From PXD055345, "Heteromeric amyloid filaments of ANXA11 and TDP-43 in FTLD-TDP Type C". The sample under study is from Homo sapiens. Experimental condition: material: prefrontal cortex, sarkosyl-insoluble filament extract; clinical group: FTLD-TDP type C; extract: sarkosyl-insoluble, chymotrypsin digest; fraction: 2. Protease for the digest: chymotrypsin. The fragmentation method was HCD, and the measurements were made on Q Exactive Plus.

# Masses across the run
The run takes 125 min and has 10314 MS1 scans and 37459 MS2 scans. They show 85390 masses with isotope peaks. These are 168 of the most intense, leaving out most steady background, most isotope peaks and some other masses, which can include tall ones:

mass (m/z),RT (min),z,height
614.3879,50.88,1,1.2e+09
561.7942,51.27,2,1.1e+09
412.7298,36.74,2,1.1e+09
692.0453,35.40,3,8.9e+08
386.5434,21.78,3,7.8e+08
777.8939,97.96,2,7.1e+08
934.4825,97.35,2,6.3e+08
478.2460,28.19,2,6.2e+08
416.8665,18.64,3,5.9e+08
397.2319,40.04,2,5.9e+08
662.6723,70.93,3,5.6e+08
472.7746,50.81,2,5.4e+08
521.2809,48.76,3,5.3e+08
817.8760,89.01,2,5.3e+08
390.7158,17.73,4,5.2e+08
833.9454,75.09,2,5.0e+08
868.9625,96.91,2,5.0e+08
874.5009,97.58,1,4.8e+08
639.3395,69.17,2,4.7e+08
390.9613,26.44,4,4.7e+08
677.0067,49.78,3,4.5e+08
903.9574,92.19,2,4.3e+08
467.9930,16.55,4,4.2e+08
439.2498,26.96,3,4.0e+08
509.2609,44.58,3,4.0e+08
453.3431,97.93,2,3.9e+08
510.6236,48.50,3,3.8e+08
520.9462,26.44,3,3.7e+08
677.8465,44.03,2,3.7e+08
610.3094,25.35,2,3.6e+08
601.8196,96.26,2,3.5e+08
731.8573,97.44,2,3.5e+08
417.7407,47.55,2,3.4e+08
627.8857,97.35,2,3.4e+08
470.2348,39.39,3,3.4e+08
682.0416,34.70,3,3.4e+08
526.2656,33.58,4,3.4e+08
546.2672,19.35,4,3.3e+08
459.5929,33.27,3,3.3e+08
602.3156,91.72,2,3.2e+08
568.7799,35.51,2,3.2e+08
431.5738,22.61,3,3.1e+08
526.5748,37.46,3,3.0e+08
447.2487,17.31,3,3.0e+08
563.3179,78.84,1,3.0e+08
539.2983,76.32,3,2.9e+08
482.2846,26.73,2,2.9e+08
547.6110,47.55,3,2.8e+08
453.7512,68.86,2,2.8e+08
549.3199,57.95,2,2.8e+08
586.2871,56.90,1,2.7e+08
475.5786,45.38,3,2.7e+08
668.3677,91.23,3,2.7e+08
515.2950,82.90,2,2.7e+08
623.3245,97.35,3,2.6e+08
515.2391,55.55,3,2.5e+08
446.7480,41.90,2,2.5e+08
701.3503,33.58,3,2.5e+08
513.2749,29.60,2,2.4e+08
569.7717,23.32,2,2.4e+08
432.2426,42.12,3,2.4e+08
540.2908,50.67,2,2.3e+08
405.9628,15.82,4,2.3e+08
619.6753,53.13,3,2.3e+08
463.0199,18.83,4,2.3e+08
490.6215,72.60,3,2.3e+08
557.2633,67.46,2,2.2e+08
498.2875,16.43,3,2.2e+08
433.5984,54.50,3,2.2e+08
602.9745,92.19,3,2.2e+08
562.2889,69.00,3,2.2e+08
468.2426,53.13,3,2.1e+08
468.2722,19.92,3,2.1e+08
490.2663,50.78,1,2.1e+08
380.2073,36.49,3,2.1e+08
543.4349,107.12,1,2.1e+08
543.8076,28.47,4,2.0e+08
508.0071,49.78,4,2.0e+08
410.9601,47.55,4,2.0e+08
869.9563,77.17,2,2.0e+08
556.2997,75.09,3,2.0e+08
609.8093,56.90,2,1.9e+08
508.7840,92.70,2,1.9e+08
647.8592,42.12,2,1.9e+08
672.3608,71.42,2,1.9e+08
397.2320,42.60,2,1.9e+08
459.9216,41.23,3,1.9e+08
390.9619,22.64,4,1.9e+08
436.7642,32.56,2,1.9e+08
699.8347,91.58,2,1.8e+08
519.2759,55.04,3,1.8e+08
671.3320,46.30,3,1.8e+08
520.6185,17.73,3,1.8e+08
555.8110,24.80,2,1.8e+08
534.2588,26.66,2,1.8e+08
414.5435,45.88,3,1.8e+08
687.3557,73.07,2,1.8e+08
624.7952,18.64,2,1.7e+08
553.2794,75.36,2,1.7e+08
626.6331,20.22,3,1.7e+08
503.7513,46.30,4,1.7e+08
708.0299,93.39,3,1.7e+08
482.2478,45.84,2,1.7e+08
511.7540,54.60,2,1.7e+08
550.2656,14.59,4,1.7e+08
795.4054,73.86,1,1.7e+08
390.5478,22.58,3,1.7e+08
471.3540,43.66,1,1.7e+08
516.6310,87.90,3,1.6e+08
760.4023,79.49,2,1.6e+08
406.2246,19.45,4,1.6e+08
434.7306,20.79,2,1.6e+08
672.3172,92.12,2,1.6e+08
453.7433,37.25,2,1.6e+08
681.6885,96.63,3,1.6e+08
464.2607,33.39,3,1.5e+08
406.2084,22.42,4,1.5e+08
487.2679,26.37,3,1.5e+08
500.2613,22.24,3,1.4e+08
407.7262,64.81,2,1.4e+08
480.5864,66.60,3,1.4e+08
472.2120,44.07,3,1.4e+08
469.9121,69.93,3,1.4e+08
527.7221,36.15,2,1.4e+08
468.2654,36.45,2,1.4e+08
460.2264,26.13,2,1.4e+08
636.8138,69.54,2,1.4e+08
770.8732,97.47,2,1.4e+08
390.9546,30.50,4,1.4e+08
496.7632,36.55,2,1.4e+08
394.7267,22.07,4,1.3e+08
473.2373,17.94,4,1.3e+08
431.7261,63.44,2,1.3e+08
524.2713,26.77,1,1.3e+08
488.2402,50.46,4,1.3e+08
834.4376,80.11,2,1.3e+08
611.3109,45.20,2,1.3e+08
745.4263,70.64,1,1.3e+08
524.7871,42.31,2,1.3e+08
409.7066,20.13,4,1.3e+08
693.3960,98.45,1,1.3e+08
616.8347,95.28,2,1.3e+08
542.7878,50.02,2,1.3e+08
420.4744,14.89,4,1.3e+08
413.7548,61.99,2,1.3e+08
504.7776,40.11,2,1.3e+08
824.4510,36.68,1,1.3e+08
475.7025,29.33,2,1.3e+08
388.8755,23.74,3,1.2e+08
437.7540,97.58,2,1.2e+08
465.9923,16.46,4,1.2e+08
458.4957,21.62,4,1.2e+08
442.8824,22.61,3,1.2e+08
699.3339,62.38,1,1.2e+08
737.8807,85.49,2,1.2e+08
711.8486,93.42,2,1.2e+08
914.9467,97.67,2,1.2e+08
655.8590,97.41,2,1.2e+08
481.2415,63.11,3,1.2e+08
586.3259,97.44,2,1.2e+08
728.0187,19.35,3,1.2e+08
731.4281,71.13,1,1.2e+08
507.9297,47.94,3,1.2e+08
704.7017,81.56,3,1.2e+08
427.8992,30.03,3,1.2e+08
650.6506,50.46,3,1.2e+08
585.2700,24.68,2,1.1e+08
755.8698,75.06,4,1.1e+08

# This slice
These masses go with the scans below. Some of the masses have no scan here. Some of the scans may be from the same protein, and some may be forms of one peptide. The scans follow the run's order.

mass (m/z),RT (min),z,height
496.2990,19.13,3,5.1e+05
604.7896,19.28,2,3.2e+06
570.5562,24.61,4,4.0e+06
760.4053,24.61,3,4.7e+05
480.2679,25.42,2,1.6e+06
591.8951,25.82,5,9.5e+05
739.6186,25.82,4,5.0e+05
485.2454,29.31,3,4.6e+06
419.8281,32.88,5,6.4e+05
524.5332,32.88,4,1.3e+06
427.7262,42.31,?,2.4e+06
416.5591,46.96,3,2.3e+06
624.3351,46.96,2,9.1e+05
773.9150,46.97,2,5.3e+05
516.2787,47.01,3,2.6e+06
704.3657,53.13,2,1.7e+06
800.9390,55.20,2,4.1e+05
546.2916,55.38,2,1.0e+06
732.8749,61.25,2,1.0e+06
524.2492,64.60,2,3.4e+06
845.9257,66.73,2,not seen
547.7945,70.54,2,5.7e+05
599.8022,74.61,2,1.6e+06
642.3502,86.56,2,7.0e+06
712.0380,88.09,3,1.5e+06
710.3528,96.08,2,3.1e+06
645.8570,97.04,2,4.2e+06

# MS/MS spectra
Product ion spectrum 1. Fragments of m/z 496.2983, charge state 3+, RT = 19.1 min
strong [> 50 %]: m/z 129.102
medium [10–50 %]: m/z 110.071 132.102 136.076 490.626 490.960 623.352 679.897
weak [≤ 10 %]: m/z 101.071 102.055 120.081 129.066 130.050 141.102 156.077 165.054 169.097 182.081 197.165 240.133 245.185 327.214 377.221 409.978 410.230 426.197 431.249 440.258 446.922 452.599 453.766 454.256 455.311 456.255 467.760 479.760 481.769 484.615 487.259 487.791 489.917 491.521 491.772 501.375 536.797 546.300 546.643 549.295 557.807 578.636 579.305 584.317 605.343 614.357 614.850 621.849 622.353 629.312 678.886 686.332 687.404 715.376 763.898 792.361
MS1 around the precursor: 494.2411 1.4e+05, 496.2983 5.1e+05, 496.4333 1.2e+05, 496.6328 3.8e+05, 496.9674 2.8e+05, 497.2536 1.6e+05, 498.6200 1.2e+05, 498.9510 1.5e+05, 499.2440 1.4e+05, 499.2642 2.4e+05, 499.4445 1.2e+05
Peak labels: {"132.102": "y1", "245.185": "y2", "501.375": "y4", "623.352": "y10++", "679.897": "y11++", "557.807": "b9++", "621.849": "b10++", "549.295": "b9-NH3++", "490.626": "precursor-NH3+++", "101.071": "Imm-Q", "102.055": "Imm-E", "490.960": "precursor-NH3+++ isotope", "622.353": "b10++ isotope"}
Best hit: KLTKQEEEKKIL (0.99)

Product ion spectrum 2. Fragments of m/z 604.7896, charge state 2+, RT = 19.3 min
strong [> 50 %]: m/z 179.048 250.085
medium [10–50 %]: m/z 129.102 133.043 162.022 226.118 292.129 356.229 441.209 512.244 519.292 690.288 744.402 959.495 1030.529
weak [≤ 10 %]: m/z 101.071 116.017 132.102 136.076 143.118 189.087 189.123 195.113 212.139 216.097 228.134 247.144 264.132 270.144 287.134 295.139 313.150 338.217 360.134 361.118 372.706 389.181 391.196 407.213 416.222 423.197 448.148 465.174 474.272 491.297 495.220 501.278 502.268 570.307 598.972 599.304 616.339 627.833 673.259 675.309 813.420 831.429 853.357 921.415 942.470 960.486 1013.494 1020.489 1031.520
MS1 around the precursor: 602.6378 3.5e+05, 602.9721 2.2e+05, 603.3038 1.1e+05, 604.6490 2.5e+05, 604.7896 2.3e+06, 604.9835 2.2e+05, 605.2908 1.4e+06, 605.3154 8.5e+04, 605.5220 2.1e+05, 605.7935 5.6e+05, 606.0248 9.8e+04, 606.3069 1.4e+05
Peak labels: {"179.048": "y1", "250.085": "y2", "465.174": "y4", "690.288": "y6", "853.357": "y7", "356.229": "b3", "519.292": "b4", "616.339": "b5", "744.402": "b6", "372.706": "b6++", "831.429": "b7", "416.222": "b7++", "959.495": "b8", "1030.529": "b9", "360.134": "y3-H2O", "361.118": "y3-NH3", "448.148": "y4-NH3", "673.259": "y6-NH3", "338.217": "b3-H2O", "501.278": "b4-H2O", "502.268": "b4-NH3", "813.420": "b7-H2O", "407.213": "b7-H2O++", "942.470": "b8-NH3", "1013.494": "b9-NH3", "491.297": "a4", "216.097": "internal QS", "226.118": "internal PQ", "228.134": "internal VQ", "264.132": "internal QY-CO", "287.134": "internal SQA", "292.129": "internal QY", "295.139": "internal PQS-H2O", "313.150": "internal PQS", "389.181": "internal QYP", "391.196": "internal VQY", "441.209": "internal PQSQ", "512.244": "internal PQSQA", "101.071": "Imm-Q", "133.043": "Imm-C(cam)", "136.076": "Imm-Y"}
Best hit: KVQYPQSQAC(cam) (0.90)

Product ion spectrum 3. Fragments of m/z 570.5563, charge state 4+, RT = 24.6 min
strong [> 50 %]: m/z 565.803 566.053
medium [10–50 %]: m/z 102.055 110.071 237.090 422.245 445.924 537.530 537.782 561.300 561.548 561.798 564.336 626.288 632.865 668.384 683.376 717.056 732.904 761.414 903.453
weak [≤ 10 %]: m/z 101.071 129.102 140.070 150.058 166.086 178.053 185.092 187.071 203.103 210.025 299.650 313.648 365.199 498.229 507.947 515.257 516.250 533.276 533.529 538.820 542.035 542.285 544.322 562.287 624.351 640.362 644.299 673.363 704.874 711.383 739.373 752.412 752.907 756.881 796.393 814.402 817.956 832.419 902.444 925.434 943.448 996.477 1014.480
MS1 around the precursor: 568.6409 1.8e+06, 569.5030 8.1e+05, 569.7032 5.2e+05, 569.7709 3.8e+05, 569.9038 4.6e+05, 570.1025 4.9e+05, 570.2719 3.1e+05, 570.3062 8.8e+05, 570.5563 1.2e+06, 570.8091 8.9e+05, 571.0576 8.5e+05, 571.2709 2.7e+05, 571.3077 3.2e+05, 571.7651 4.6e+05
Peak labels: {"544.322": "y4", "673.363": "y5", "564.336": "y9++", "632.865": "y10++", "422.245": "y10+++", "668.384": "y11++", "445.924": "y11+++", "732.904": "y12++", "761.414": "y13++", "507.947": "y13+++", "817.956": "y14++", "640.362": "y16+++", "683.376": "y17+++", "717.056": "y18+++", "644.299": "b5", "814.402": "b7", "943.448": "b8", "1014.480": "b9", "739.373": "b13++", "624.351": "y10-NH3++", "752.412": "y13-H2O++", "752.907": "y13-NH3++", "498.229": "b4-H2O", "626.288": "b5-H2O", "313.648": "b5-H2O++", "796.393": "b7-H2O", "925.434": "b8-H2O", "996.477": "b9-H2O", "102.055": "a1", "203.103": "a2", "565.803": "precursor-H2O++++", "566.053": "precursor-NH3++++", "187.071": "internal GE", "515.257": "internal TERQ", "101.071": "Imm-Q", "110.071": "Imm-H"}
Best hit: ETERQLGEAHGRLKEQRQL with an M+1 precursor (0.99)

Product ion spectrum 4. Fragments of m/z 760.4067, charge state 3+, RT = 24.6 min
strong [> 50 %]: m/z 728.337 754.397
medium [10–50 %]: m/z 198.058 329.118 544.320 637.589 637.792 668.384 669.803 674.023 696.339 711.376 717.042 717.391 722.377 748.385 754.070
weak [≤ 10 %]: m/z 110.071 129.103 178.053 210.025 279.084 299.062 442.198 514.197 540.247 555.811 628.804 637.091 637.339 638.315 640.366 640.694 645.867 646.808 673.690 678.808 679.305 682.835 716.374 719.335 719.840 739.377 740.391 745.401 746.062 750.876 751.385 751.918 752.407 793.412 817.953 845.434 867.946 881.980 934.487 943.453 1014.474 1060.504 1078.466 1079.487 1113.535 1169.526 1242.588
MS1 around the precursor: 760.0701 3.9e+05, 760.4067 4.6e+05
Peak labels: {"544.320": "y4", "668.384": "y11++", "817.953": "y14++", "881.980": "y15++", "943.453": "b8", "1014.474": "b9", "682.835": "b12++", "739.377": "b13++", "867.946": "b15++", "752.407": "y13-H2O++", "754.070": "precursor-H2O+++", "754.397": "precursor-NH3+++", "110.071": "Imm-H"}
Best hit: ETERQLGEAHGRLKEQRQL with an M+1 precursor (0.90)

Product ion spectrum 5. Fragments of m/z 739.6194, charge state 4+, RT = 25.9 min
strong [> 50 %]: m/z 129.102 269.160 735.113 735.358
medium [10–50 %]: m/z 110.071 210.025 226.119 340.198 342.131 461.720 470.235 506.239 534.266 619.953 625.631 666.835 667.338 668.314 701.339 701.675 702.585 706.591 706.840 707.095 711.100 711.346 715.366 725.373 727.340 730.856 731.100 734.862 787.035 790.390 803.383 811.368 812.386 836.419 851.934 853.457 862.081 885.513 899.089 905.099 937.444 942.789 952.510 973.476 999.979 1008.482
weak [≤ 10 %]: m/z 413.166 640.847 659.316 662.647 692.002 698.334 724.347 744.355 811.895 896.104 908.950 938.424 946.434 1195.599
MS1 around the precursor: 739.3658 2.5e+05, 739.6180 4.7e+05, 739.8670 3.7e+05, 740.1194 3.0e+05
Peak labels: {"269.160": "y2", "340.198": "y3", "853.457": "y7", "952.510": "y8", "1195.599": "y10", "666.835": "y11++", "908.950": "y15++", "715.366": "y18+++", "862.081": "y22+++", "942.789": "y24+++", "811.368": "b7", "470.235": "b8++", "534.266": "b9++", "698.334": "b12++", "811.895": "b14++", "625.631": "b16+++", "668.314": "b17+++", "701.339": "b18+++", "787.035": "b20+++", "896.104": "b23+++", "836.419": "y7-NH3", "999.979": "y17-NH3++", "226.119": "b2-NH3", "461.720": "b8-NH3++", "803.383": "b14-NH3++", "734.862": "precursor-H2O++++", "735.113": "precursor-NH3++++", "110.071": "Imm-H", "667.338": "y11++ isotope", "701.675": "b18+++ isotope", "735.358": "precursor-NH3++++ isotope"}
Best hit: KNQSESHKQAQENLHDQVQEQKAHL with an M+1 precursor (0.99)

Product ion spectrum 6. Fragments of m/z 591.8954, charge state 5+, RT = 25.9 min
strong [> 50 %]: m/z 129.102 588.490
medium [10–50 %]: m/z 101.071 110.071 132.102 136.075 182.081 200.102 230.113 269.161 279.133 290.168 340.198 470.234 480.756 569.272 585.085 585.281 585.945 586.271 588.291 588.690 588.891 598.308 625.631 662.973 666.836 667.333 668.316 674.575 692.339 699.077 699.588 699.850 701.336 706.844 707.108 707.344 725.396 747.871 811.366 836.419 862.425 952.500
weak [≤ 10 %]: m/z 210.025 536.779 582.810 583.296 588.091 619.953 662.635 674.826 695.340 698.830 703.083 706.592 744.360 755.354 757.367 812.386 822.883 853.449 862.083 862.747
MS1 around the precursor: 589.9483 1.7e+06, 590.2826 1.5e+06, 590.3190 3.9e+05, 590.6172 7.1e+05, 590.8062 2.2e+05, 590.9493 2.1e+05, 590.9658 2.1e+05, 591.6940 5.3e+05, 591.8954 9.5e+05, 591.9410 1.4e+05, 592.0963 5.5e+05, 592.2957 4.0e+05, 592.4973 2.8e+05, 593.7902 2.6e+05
Peak labels: {"132.102": "y1", "269.161": "y2", "340.198": "y3", "725.396": "y6", "853.449": "y7", "598.308": "y10++", "666.836": "y11++", "862.083": "y22+++", "811.366": "b7", "470.234": "b8++", "755.354": "b13++", "625.631": "b16+++", "668.316": "b17+++", "701.336": "b18+++", "290.168": "y5-NH3++", "836.419": "y7-NH3", "569.272": "b5-H2O", "588.091": "precursor-H2O^5", "588.291": "precursor-NH3^5", "101.071": "Imm-Q", "110.071": "Imm-H", "588.490": "precursor-NH3^5 isotope", "588.690": "precursor-NH3^5 2nd isotope", "588.891": "precursor-NH3^5 3rd isotope", "667.333": "y11++ isotope", "862.425": "y22+++ isotope"}
Best hit: KNQSESHKQAQENLHDQVQEQKAHL with an M+1 precursor (0.95)

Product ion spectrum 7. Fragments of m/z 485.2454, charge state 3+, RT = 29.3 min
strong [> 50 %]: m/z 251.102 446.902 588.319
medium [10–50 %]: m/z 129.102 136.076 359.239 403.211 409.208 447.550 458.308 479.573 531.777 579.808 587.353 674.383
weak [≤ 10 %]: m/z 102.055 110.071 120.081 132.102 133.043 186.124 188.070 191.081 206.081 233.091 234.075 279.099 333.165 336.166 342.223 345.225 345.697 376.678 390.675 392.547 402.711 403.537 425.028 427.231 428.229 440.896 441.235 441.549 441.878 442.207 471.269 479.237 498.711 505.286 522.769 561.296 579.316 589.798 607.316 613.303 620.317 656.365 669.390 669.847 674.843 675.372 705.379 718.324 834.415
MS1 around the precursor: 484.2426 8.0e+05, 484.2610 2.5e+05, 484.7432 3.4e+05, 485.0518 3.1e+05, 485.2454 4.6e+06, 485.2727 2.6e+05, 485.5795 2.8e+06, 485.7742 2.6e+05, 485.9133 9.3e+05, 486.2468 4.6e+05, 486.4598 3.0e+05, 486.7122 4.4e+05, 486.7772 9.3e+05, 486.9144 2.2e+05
Peak labels: {"132.102": "y1", "359.239": "y3", "458.308": "y4", "587.353": "y5", "674.383": "y6", "834.415": "y7", "588.319": "y10++", "392.547": "y10+++", "669.847": "y11++", "446.902": "y11+++", "279.099": "b2", "620.317": "b5", "390.675": "b6++", "498.711": "b8++", "656.365": "y6-H2O", "579.316": "y10-H2O++", "579.808": "y10-NH3++", "251.102": "a2", "479.237": "precursor-H2O+++", "479.573": "precursor-NH3+++", "342.223": "internal GRK", "505.286": "internal YGRK", "102.055": "Imm-E", "133.043": "Imm-C(cam)", "136.076": "Imm-Y"}
Best hit: DYGRKC(cam)SEVARL (0.99)

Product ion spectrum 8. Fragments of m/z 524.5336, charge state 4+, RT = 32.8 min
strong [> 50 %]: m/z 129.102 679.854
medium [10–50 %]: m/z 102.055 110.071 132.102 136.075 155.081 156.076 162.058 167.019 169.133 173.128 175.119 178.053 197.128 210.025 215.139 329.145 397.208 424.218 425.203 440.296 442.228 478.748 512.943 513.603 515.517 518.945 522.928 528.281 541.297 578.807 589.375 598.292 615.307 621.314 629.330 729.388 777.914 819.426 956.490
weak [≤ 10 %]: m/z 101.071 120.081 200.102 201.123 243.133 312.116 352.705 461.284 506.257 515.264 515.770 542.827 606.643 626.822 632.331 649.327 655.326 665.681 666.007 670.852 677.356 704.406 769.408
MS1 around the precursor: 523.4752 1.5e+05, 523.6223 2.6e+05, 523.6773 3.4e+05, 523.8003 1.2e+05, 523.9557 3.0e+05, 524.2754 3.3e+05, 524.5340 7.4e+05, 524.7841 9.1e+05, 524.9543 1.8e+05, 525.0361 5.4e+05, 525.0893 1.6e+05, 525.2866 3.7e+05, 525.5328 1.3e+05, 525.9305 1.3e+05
Peak labels: {"175.119": "y1", "461.284": "y4", "589.375": "y5", "197.128": "y5+++", "704.406": "y6", "352.705": "y6++", "819.426": "y7", "956.490": "y8", "478.748": "y8++", "528.281": "y9++", "578.807": "y10++", "629.330": "y11++", "679.854": "y12++", "729.388": "y13++", "777.914": "y14++", "518.945": "y14+++", "200.102": "b2", "329.145": "b3", "442.228": "b4", "541.297": "b5", "670.852": "y12-H2O++", "312.116": "b3-NH3", "424.218": "b4-H2O", "425.203": "b4-NH3", "101.071": "a1", "173.128": "internal VT-CO", "201.123": "internal VT", "215.139": "internal EI-CO", "243.133": "internal EI", "102.055": "Imm-E", "110.071": "Imm-H"}
Best hit: QAEIVPVTTTVHDDKGTKR (0.99)

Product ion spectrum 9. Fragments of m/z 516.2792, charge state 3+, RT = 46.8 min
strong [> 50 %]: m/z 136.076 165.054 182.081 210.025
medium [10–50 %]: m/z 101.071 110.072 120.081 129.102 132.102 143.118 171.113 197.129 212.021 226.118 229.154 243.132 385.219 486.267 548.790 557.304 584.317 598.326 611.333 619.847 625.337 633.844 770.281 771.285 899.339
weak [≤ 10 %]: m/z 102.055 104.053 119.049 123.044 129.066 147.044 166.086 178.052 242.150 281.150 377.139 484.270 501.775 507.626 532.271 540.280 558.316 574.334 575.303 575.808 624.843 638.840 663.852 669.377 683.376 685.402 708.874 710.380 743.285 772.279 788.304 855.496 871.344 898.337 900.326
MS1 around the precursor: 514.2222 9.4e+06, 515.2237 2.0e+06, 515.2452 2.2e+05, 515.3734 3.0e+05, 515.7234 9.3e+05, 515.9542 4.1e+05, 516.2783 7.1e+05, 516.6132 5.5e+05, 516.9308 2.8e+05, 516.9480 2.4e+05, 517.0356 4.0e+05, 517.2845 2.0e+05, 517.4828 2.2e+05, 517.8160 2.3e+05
Peak labels: {"182.081": "y1", "281.150": "y2", "486.267": "b4", "557.304": "b5", "685.402": "b6", "484.270": "b9++", "548.790": "b10++", "598.326": "b11++", "633.844": "b12++", "683.376": "b13++", "540.280": "b5-NH3", "624.843": "b12-H2O++", "101.071": "Imm-Q", "102.055": "Imm-E", "136.076": "Imm-Y"}
Best hit: RSELAKGPQEVAVY (0.99)

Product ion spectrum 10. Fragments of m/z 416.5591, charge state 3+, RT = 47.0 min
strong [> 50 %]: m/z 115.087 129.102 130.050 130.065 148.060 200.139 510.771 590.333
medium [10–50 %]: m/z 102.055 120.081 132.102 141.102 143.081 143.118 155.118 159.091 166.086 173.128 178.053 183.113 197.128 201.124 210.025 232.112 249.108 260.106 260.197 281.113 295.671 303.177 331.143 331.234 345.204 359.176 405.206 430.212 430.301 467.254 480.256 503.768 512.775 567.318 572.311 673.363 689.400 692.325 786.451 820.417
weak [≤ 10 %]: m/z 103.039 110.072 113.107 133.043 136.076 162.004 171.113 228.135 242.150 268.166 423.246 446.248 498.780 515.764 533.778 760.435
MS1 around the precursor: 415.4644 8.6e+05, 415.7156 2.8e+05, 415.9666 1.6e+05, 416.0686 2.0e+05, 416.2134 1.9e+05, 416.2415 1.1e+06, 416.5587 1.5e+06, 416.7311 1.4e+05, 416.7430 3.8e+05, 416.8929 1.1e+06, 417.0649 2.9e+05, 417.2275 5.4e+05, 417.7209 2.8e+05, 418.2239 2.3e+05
Peak labels: {"148.060": "y1", "249.108": "y2", "692.325": "y5", "820.417": "y6", "467.254": "y7++", "510.771": "y8++", "567.318": "y9++", "228.135": "b2", "130.050": "y1-H2O", "200.139": "a2", "102.055": "Imm-E", "159.091": "Imm-W"}
Best hit: NLSIKKEWTE (0.99)

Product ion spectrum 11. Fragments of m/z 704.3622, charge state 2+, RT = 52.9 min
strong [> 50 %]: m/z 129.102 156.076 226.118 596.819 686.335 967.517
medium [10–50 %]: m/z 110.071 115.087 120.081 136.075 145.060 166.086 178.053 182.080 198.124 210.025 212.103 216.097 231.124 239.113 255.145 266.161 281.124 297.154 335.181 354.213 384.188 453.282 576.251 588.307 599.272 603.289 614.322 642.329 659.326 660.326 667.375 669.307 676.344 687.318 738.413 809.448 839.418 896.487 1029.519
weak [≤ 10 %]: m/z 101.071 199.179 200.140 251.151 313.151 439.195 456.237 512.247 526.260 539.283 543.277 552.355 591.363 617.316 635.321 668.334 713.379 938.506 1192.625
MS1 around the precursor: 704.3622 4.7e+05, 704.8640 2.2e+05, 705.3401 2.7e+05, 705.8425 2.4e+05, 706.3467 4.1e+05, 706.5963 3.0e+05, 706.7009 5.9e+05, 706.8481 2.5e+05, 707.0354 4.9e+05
Peak labels: {"156.076": "y1", "255.145": "y2", "354.213": "y3", "453.282": "y4", "552.355": "y5", "667.375": "y6", "738.413": "y7", "809.448": "y8", "896.487": "y9", "967.517": "y10", "1192.625": "y12", "596.819": "y12++", "145.060": "b2", "216.097": "b3", "313.151": "b4", "512.247": "b6", "599.272": "b7", "539.283": "y11-H2O++", "588.307": "y12-NH3++", "226.118": "internal GAP", "297.154": "internal APQ", "384.188": "internal PQAS", "526.260": "internal PQASAA", "101.071": "Imm-Q", "110.071": "Imm-H"}
Best hit: SGAPQASAADVVVVH (0.99)

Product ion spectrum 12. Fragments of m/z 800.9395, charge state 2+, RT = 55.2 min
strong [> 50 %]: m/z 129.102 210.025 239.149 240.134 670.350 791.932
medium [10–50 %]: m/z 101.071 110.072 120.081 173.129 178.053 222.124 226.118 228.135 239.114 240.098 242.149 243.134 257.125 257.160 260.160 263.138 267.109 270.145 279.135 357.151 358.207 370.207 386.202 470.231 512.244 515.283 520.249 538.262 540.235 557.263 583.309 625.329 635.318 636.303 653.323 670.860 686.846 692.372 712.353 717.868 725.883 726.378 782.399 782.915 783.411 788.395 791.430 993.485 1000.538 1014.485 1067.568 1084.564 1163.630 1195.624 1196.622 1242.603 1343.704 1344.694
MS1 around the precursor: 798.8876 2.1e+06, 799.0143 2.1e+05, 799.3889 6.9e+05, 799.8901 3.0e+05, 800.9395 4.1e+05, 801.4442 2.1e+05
Peak labels: {"260.160": "y2", "1000.538": "y8", "1343.704": "y11", "257.160": "b2", "358.207": "b3", "670.860": "b11++", "242.149": "y2-H2O", "243.134": "y2-NH3", "370.207": "y3-H2O", "239.149": "b2-H2O", "240.134": "b2-NH3", "583.309": "b5-NH3", "712.353": "b6-NH3", "1067.568": "b9-NH3", "1195.624": "b10-NH3", "725.883": "b12-H2O++", "726.378": "b12-NH3++", "101.071": "a1", "791.430": "precursor-H2O++", "791.932": "precursor-H2O++ isotope", "1196.622": "b10-NH3 isotope"}
Best hit: QKTELENKLQQQL with an M+1 precursor (0.85)

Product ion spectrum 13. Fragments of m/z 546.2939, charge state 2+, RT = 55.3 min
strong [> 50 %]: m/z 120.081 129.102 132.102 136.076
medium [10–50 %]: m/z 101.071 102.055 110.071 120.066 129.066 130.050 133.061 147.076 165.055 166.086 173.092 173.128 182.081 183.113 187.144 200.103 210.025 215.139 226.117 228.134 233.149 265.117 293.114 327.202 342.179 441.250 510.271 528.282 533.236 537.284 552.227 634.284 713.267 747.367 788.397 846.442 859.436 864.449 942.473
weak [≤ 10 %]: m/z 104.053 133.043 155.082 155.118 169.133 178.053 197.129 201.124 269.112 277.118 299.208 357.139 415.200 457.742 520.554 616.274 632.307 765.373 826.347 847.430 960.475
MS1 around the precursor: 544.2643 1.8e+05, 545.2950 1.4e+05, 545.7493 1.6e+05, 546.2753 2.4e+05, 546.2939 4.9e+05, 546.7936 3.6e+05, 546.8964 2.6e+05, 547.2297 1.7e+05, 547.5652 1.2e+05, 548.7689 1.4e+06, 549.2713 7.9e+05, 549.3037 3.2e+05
Peak labels: {"132.102": "y1", "233.149": "y2", "765.373": "y7", "864.449": "y8", "129.066": "b2", "228.134": "b3", "327.202": "b4", "788.397": "b8", "859.436": "b9", "960.475": "b10", "215.139": "y2-H2O", "747.367": "y7-H2O", "846.442": "y8-H2O", "847.430": "y8-NH3", "942.473": "b10-H2O", "101.071": "a2", "299.208": "a4", "537.284": "precursor-H2O++", "104.053": "Imm-M"}
Best hit: AGVVKSMDATL (0.99)

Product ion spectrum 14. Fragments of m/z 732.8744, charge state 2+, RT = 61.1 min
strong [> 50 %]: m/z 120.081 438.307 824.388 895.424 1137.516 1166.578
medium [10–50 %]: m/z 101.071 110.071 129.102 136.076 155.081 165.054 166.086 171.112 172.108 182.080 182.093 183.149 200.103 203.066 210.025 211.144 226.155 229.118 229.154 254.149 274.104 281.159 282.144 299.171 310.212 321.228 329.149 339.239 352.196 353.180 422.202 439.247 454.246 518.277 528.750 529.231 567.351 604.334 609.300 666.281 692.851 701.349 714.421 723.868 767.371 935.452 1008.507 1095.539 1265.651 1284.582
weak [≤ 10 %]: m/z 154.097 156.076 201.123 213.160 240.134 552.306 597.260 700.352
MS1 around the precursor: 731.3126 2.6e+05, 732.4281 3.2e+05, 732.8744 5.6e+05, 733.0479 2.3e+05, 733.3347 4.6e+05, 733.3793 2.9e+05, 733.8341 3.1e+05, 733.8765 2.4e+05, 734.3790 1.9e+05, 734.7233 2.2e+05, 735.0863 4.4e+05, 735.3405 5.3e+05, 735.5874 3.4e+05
Peak labels: {"182.080": "y1", "597.260": "y5", "767.371": "y7", "824.388": "y8", "895.424": "y9", "1008.507": "y10", "1095.539": "y11", "1166.578": "y12", "1265.651": "y13", "200.103": "b2", "299.171": "b3", "182.093": "b2-H2O", "281.159": "b3-H2O", "282.144": "b3-NH3", "352.196": "b4-H2O", "353.180": "b4-NH3", "552.306": "b6-H2O", "101.071": "a1", "172.108": "a2", "723.868": "precursor-H2O++", "171.112": "internal AV", "201.123": "internal SI", "136.076": "Imm-Y"}
Best hit: QAVASIAGGIRN(deam)GSY (0.95)

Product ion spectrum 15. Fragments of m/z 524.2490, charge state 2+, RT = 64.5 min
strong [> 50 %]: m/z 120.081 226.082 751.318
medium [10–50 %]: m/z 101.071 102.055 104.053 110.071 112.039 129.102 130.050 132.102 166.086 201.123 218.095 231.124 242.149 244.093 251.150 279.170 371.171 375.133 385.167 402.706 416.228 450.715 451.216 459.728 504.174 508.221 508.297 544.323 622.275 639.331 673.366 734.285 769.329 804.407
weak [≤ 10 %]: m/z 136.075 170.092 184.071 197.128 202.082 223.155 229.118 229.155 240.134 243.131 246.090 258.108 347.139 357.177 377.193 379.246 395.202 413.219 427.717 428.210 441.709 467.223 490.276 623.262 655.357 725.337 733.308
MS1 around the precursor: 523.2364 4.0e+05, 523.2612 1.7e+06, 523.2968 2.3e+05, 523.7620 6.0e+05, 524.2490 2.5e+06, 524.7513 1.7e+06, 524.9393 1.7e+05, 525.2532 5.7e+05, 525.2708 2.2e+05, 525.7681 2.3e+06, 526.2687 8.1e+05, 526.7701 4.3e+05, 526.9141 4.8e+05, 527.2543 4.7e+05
Peak labels: {"166.086": "y1", "279.170": "y2", "416.228": "y3", "544.323": "y4", "673.366": "y5", "804.407": "y6", "402.706": "y6++", "459.728": "y7++", "130.050": "b1", "244.093": "b2", "375.133": "b3", "504.174": "b4", "769.329": "b6", "385.167": "b6++", "441.709": "b7++", "655.357": "y5-H2O", "451.216": "y7-NH3++", "226.082": "b2-H2O", "751.318": "b6-H2O", "102.055": "a1", "347.139": "a3", "218.095": "internal NM-CO", "223.155": "internal HL-CO", "246.090": "internal NM", "251.150": "internal HL", "377.193": "internal EKH-H2O", "379.246": "internal KHL", "395.202": "internal EKH", "104.053": "Imm-M", "110.071": "Imm-H", "120.081": "Imm-F"}
Best hit: (ac)-SNMEKHLF (0.99)

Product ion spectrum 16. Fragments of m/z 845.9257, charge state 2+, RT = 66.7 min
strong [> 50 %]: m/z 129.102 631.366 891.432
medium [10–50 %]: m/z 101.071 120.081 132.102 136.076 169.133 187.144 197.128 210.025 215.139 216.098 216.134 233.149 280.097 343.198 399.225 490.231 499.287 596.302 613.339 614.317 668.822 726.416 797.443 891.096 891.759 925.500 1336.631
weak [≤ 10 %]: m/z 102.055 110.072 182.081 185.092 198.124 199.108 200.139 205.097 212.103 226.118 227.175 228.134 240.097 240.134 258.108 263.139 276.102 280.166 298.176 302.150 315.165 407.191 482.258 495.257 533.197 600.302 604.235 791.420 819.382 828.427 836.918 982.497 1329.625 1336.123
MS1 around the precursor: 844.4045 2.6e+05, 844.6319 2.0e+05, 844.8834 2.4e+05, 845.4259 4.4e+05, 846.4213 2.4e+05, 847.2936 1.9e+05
Peak labels: {"132.102": "y1", "233.149": "y2", "200.139": "b2", "315.165": "b3", "499.287": "b5", "613.339": "b6", "726.416": "b7", "797.443": "b8", "399.225": "b8++", "925.500": "b9", "1329.625": "b12", "215.139": "y2-H2O", "343.198": "y3-H2O", "600.302": "y5-H2O", "482.258": "b5-NH3", "596.302": "b6-NH3", "836.918": "precursor-NH3++", "533.197": "internal QM(ox)QE", "101.071": "Imm-Q", "102.055": "Imm-E"}
Best hit: AKDALNLAQM(ox)QEQTL with an M+1 precursor (0.99)

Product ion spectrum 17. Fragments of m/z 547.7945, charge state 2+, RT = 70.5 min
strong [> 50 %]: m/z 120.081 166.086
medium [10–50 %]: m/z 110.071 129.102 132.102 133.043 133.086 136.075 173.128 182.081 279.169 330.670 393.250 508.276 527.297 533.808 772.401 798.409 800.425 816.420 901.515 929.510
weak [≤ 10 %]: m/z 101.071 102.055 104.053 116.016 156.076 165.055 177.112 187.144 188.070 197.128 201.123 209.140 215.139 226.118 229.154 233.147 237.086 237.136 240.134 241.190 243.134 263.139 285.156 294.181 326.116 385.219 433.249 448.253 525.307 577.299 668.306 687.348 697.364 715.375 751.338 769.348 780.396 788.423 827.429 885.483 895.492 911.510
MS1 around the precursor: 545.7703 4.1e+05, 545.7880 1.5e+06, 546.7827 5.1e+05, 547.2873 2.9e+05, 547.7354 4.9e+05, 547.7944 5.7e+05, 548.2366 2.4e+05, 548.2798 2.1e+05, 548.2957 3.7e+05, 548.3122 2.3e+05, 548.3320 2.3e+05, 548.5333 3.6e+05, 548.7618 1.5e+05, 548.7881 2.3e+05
Peak labels: {"166.086": "y1", "279.169": "y2", "508.276": "y5", "715.375": "b7", "816.420": "b8", "929.510": "b9", "285.156": "b5-H2O++", "697.364": "b7-H2O", "798.409": "b8-H2O", "102.055": "a1", "788.423": "a8", "901.515": "a9", "120.081": "Imm-F"}
Best hit: ESIRTAGTLF (0.80)

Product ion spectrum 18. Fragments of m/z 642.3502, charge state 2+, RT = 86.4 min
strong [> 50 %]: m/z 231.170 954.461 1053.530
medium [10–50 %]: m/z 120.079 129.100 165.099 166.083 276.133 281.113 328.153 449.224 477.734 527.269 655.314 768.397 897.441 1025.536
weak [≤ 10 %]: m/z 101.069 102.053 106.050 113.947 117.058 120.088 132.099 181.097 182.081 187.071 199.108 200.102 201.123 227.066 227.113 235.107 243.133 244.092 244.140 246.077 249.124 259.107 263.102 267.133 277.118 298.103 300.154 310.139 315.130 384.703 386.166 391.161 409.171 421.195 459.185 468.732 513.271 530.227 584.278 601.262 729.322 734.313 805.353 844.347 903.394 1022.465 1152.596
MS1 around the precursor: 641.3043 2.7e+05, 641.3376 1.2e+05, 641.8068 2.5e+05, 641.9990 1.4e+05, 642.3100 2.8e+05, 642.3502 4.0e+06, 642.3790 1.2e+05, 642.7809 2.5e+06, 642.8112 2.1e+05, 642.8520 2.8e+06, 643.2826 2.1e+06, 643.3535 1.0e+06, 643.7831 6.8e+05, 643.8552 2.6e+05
Peak labels: {"132.099": "y1", "231.170": "y2", "244.140": "b2", "584.278": "b5", "655.314": "b6", "768.397": "b7", "384.703": "b7++", "897.441": "b8", "449.224": "b8++", "954.461": "b9", "477.734": "b9++", "1053.530": "b10", "527.269": "b10++", "1152.596": "b11", "227.113": "b2-NH3", "468.732": "b9-H2O++", "1025.536": "a10", "187.071": "internal DA", "243.133": "internal LE", "244.092": "internal QD", "300.154": "internal DAL", "315.130": "internal QDA", "101.069": "Imm-Q", "102.053": "Imm-E"}
Best hit: SRPQDALEGVVL (0.98)

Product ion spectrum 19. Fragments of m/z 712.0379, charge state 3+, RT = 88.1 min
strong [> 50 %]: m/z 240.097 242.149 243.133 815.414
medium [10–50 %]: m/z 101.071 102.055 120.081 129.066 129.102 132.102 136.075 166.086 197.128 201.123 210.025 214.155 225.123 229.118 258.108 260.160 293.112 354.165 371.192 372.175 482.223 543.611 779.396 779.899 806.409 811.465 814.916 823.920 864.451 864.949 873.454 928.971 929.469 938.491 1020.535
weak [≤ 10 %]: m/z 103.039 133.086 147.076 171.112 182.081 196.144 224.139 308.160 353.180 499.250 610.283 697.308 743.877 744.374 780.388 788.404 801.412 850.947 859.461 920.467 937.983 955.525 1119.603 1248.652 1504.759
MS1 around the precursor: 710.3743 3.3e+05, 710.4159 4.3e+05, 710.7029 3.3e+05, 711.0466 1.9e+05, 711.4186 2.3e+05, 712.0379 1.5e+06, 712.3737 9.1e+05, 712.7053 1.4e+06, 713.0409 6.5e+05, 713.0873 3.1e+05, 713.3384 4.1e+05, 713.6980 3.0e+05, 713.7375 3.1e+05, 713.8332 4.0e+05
Peak labels: {"132.102": "y1", "260.160": "y2", "242.149": "b2", "371.192": "b3", "499.250": "b4", "955.525": "b8", "1504.759": "b12", "788.404": "b13++", "823.920": "b14++", "873.454": "b15++", "937.983": "b16++", "243.133": "y2-NH3", "372.175": "y3-NH3", "224.139": "b2-H2O", "225.123": "b2-NH3", "353.180": "b3-H2O", "354.165": "b3-NH3", "482.223": "b4-NH3", "610.283": "b5-NH3", "697.308": "b6-NH3", "938.491": "b8-NH3", "743.877": "b12-H2O++", "744.374": "b12-NH3++", "779.396": "b13-H2O++", "814.916": "b14-H2O++", "815.414": "b14-NH3++", "864.451": "b15-H2O++", "864.949": "b15-NH3++", "928.971": "b16-H2O++", "929.469": "b16-NH3++", "101.071": "a1", "214.155": "a2", "171.112": "internal AV", "201.123": "internal VE-CO", "229.118": "internal VE", "240.097": "internal EQ-H2O", "258.108": "internal EQ", "293.112": "internal EY", "102.055": "Imm-E", "136.075": "Imm-Y", "779.899": "b13-H2O++ isotope"}
Best hit: QLEQQSKLKEYEAAVEQL (0.99)

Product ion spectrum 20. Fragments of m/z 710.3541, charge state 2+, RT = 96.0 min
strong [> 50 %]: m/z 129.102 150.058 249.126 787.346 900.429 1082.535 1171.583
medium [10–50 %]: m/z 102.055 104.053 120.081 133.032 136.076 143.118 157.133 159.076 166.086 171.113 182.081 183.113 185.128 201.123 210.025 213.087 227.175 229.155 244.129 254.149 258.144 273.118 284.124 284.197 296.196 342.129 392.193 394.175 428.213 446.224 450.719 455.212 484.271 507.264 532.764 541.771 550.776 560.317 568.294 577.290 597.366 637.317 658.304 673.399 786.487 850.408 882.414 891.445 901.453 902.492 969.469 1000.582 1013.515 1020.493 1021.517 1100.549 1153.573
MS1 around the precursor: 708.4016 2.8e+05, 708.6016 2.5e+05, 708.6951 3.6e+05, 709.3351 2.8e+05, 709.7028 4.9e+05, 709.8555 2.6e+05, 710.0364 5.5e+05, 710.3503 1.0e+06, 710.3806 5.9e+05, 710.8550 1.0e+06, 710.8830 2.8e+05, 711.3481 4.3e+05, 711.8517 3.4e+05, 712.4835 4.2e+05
Peak labels: {"150.058": "y1", "249.126": "y2", "244.129": "b2", "446.224": "b4", "658.304": "b6", "787.346": "b7", "394.175": "b7++", "900.429": "b8", "450.719": "b8++", "1013.515": "b9", "507.264": "b9++", "1100.549": "b10", "550.776": "b10++", "1171.583": "b11", "428.213": "b4-H2O", "882.414": "b8-H2O", "1082.535": "b10-H2O", "541.771": "b10-H2O++", "1153.573": "b11-H2O", "577.290": "b11-H2O++", "143.118": "internal AV-CO", "159.076": "internal SA", "171.113": "internal AV", "183.113": "internal LS-H2O", "201.123": "internal LS", "213.087": "internal PD", "227.175": "internal LL", "258.144": "internal SAV", "342.129": "internal PDE", "455.212": "internal PDEL", "568.294": "internal PDELL", "102.055": "Imm-E", "104.053": "Imm-M"}
Best hit: KDTTPDELLSAVM (0.99)

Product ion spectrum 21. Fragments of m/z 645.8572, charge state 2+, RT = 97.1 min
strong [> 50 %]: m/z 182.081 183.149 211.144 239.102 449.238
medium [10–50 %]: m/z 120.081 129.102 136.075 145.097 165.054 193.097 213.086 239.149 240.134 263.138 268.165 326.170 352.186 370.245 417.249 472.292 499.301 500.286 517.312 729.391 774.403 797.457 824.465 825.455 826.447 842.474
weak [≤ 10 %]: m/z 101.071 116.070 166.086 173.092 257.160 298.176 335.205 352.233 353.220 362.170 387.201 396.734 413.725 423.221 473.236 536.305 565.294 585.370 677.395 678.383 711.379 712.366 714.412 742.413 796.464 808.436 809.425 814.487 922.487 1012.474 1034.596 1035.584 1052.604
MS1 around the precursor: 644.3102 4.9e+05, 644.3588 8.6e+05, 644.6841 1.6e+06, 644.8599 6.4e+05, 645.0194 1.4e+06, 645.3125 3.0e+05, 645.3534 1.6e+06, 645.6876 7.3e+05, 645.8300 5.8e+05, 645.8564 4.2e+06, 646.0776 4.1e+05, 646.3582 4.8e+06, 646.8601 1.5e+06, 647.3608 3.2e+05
Peak labels: {"182.081": "y1", "239.102": "y2", "352.186": "y3", "449.238": "y4", "774.403": "y7", "257.160": "b2", "370.245": "b3", "517.312": "b4", "729.391": "b6", "842.474": "b7", "1052.604": "b9", "239.149": "b2-H2O", "240.134": "b2-NH3", "352.233": "b3-H2O", "353.220": "b3-NH3", "499.301": "b4-H2O", "500.286": "b4-NH3", "711.379": "b6-H2O", "712.366": "b6-NH3", "824.465": "b7-H2O", "825.455": "b7-NH3", "1034.596": "b9-H2O", "1035.584": "b9-NH3", "101.071": "a1", "183.149": "internal IP-CO", "211.144": "internal IP", "213.086": "internal PD", "268.165": "internal PIG", "326.170": "internal PDI", "423.221": "internal PDIP", "473.236": "internal LFPD", "536.305": "internal PDIPI", "120.081": "Imm-F", "136.075": "Imm-Y"}
Best hit: QKLFPDIPIGY (0.99)

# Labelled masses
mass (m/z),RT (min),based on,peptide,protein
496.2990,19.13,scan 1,KLTKQEEEKKIL,EEA1
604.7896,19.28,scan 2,KVQYPQSQAC(cam),-
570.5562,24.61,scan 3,ETERQLGEAHGRLKEQRQL with an M+1 precursor,EEA1
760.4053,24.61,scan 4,ETERQLGEAHGRLKEQRQL with an M+1 precursor,EEA1
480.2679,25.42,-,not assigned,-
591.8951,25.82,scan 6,KNQSESHKQAQENLHDQVQEQKAHL with an M+1 precursor,EEA1
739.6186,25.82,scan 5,KNQSESHKQAQENLHDQVQEQKAHL with an M+1 precursor,EEA1
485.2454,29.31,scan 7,DYGRKC(cam)SEVARL,ATAD3A (or a close relative)
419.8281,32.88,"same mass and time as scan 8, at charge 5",QAEIVPVTTTVHDDKGTKR,ACAA1
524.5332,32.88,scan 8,QAEIVPVTTTVHDDKGTKR,ACAA1
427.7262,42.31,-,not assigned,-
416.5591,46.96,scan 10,NLSIKKEWTE,ARHGDIB
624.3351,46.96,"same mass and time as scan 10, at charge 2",NLSIKKEWTE,ARHGDIB
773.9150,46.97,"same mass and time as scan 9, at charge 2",RSELAKGPQEVAVY,EEA1
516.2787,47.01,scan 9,RSELAKGPQEVAVY,EEA1
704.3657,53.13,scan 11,SGAPQASAADVVVVH,ACAA1
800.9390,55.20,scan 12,QKTELENKLQQQL with an M+1 precursor,EEA1
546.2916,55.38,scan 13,AGVVKSMDATL,CHMP1B
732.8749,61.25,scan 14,QAVASIAGGIRN(deam)GSY,ACAA1
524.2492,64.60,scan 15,(ac)-SNMEKHLF,CHMP1B
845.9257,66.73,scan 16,AKDALNLAQM(ox)QEQTL with an M+1 precursor,ATAD3A
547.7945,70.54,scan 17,ESIRTAGTLF (uncertain),"ATAD3A (or a close relative), if the peptide is right"
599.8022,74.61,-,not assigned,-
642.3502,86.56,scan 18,SRPQDALEGVVL,ATAD3A
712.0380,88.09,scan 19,QLEQQSKLKEYEAAVEQL,ATAD3A (or a close relative)
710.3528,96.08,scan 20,KDTTPDELLSAVM,ACAA1
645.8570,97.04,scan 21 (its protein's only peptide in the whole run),QKLFPDIPIGY,NANS (rests on one peptide)

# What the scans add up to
- Scans 1, 3, 4, 5, 6, 9 and 12: 5 peptides of Early endosome antigen 1 (EEA1, Q15075). These scans cover residues 273-286, 425-443, 585-609, 801-812 and 988-1000 of its 1411 residues.
- Scans 7, 16, 18 and 19: 4 peptides of ATPase family AAA domain-containing protein 3A (ATAD3A, Q9NVI7). These scans cover residues 71-103, 309-320 and 510-521 of its 586 residues. 2 of the peptides could also come from a close relative. Scan 17 may belong here too.
- Scans 8, 11, 14 and 20: 4 peptides of 3-ketoacyl-CoA thiolase, peroxisomal (ACAA1, P09110). These scans cover residues 28-42, 57-69, 128-142 and 220-238 of its 424 residues.
- Scans 13 and 15: 2 peptides of Charged multivesicular body protein 1b (CHMP1B, Q7LBR1). These scans cover residues 2-9 and 93-103 of its 199 residues.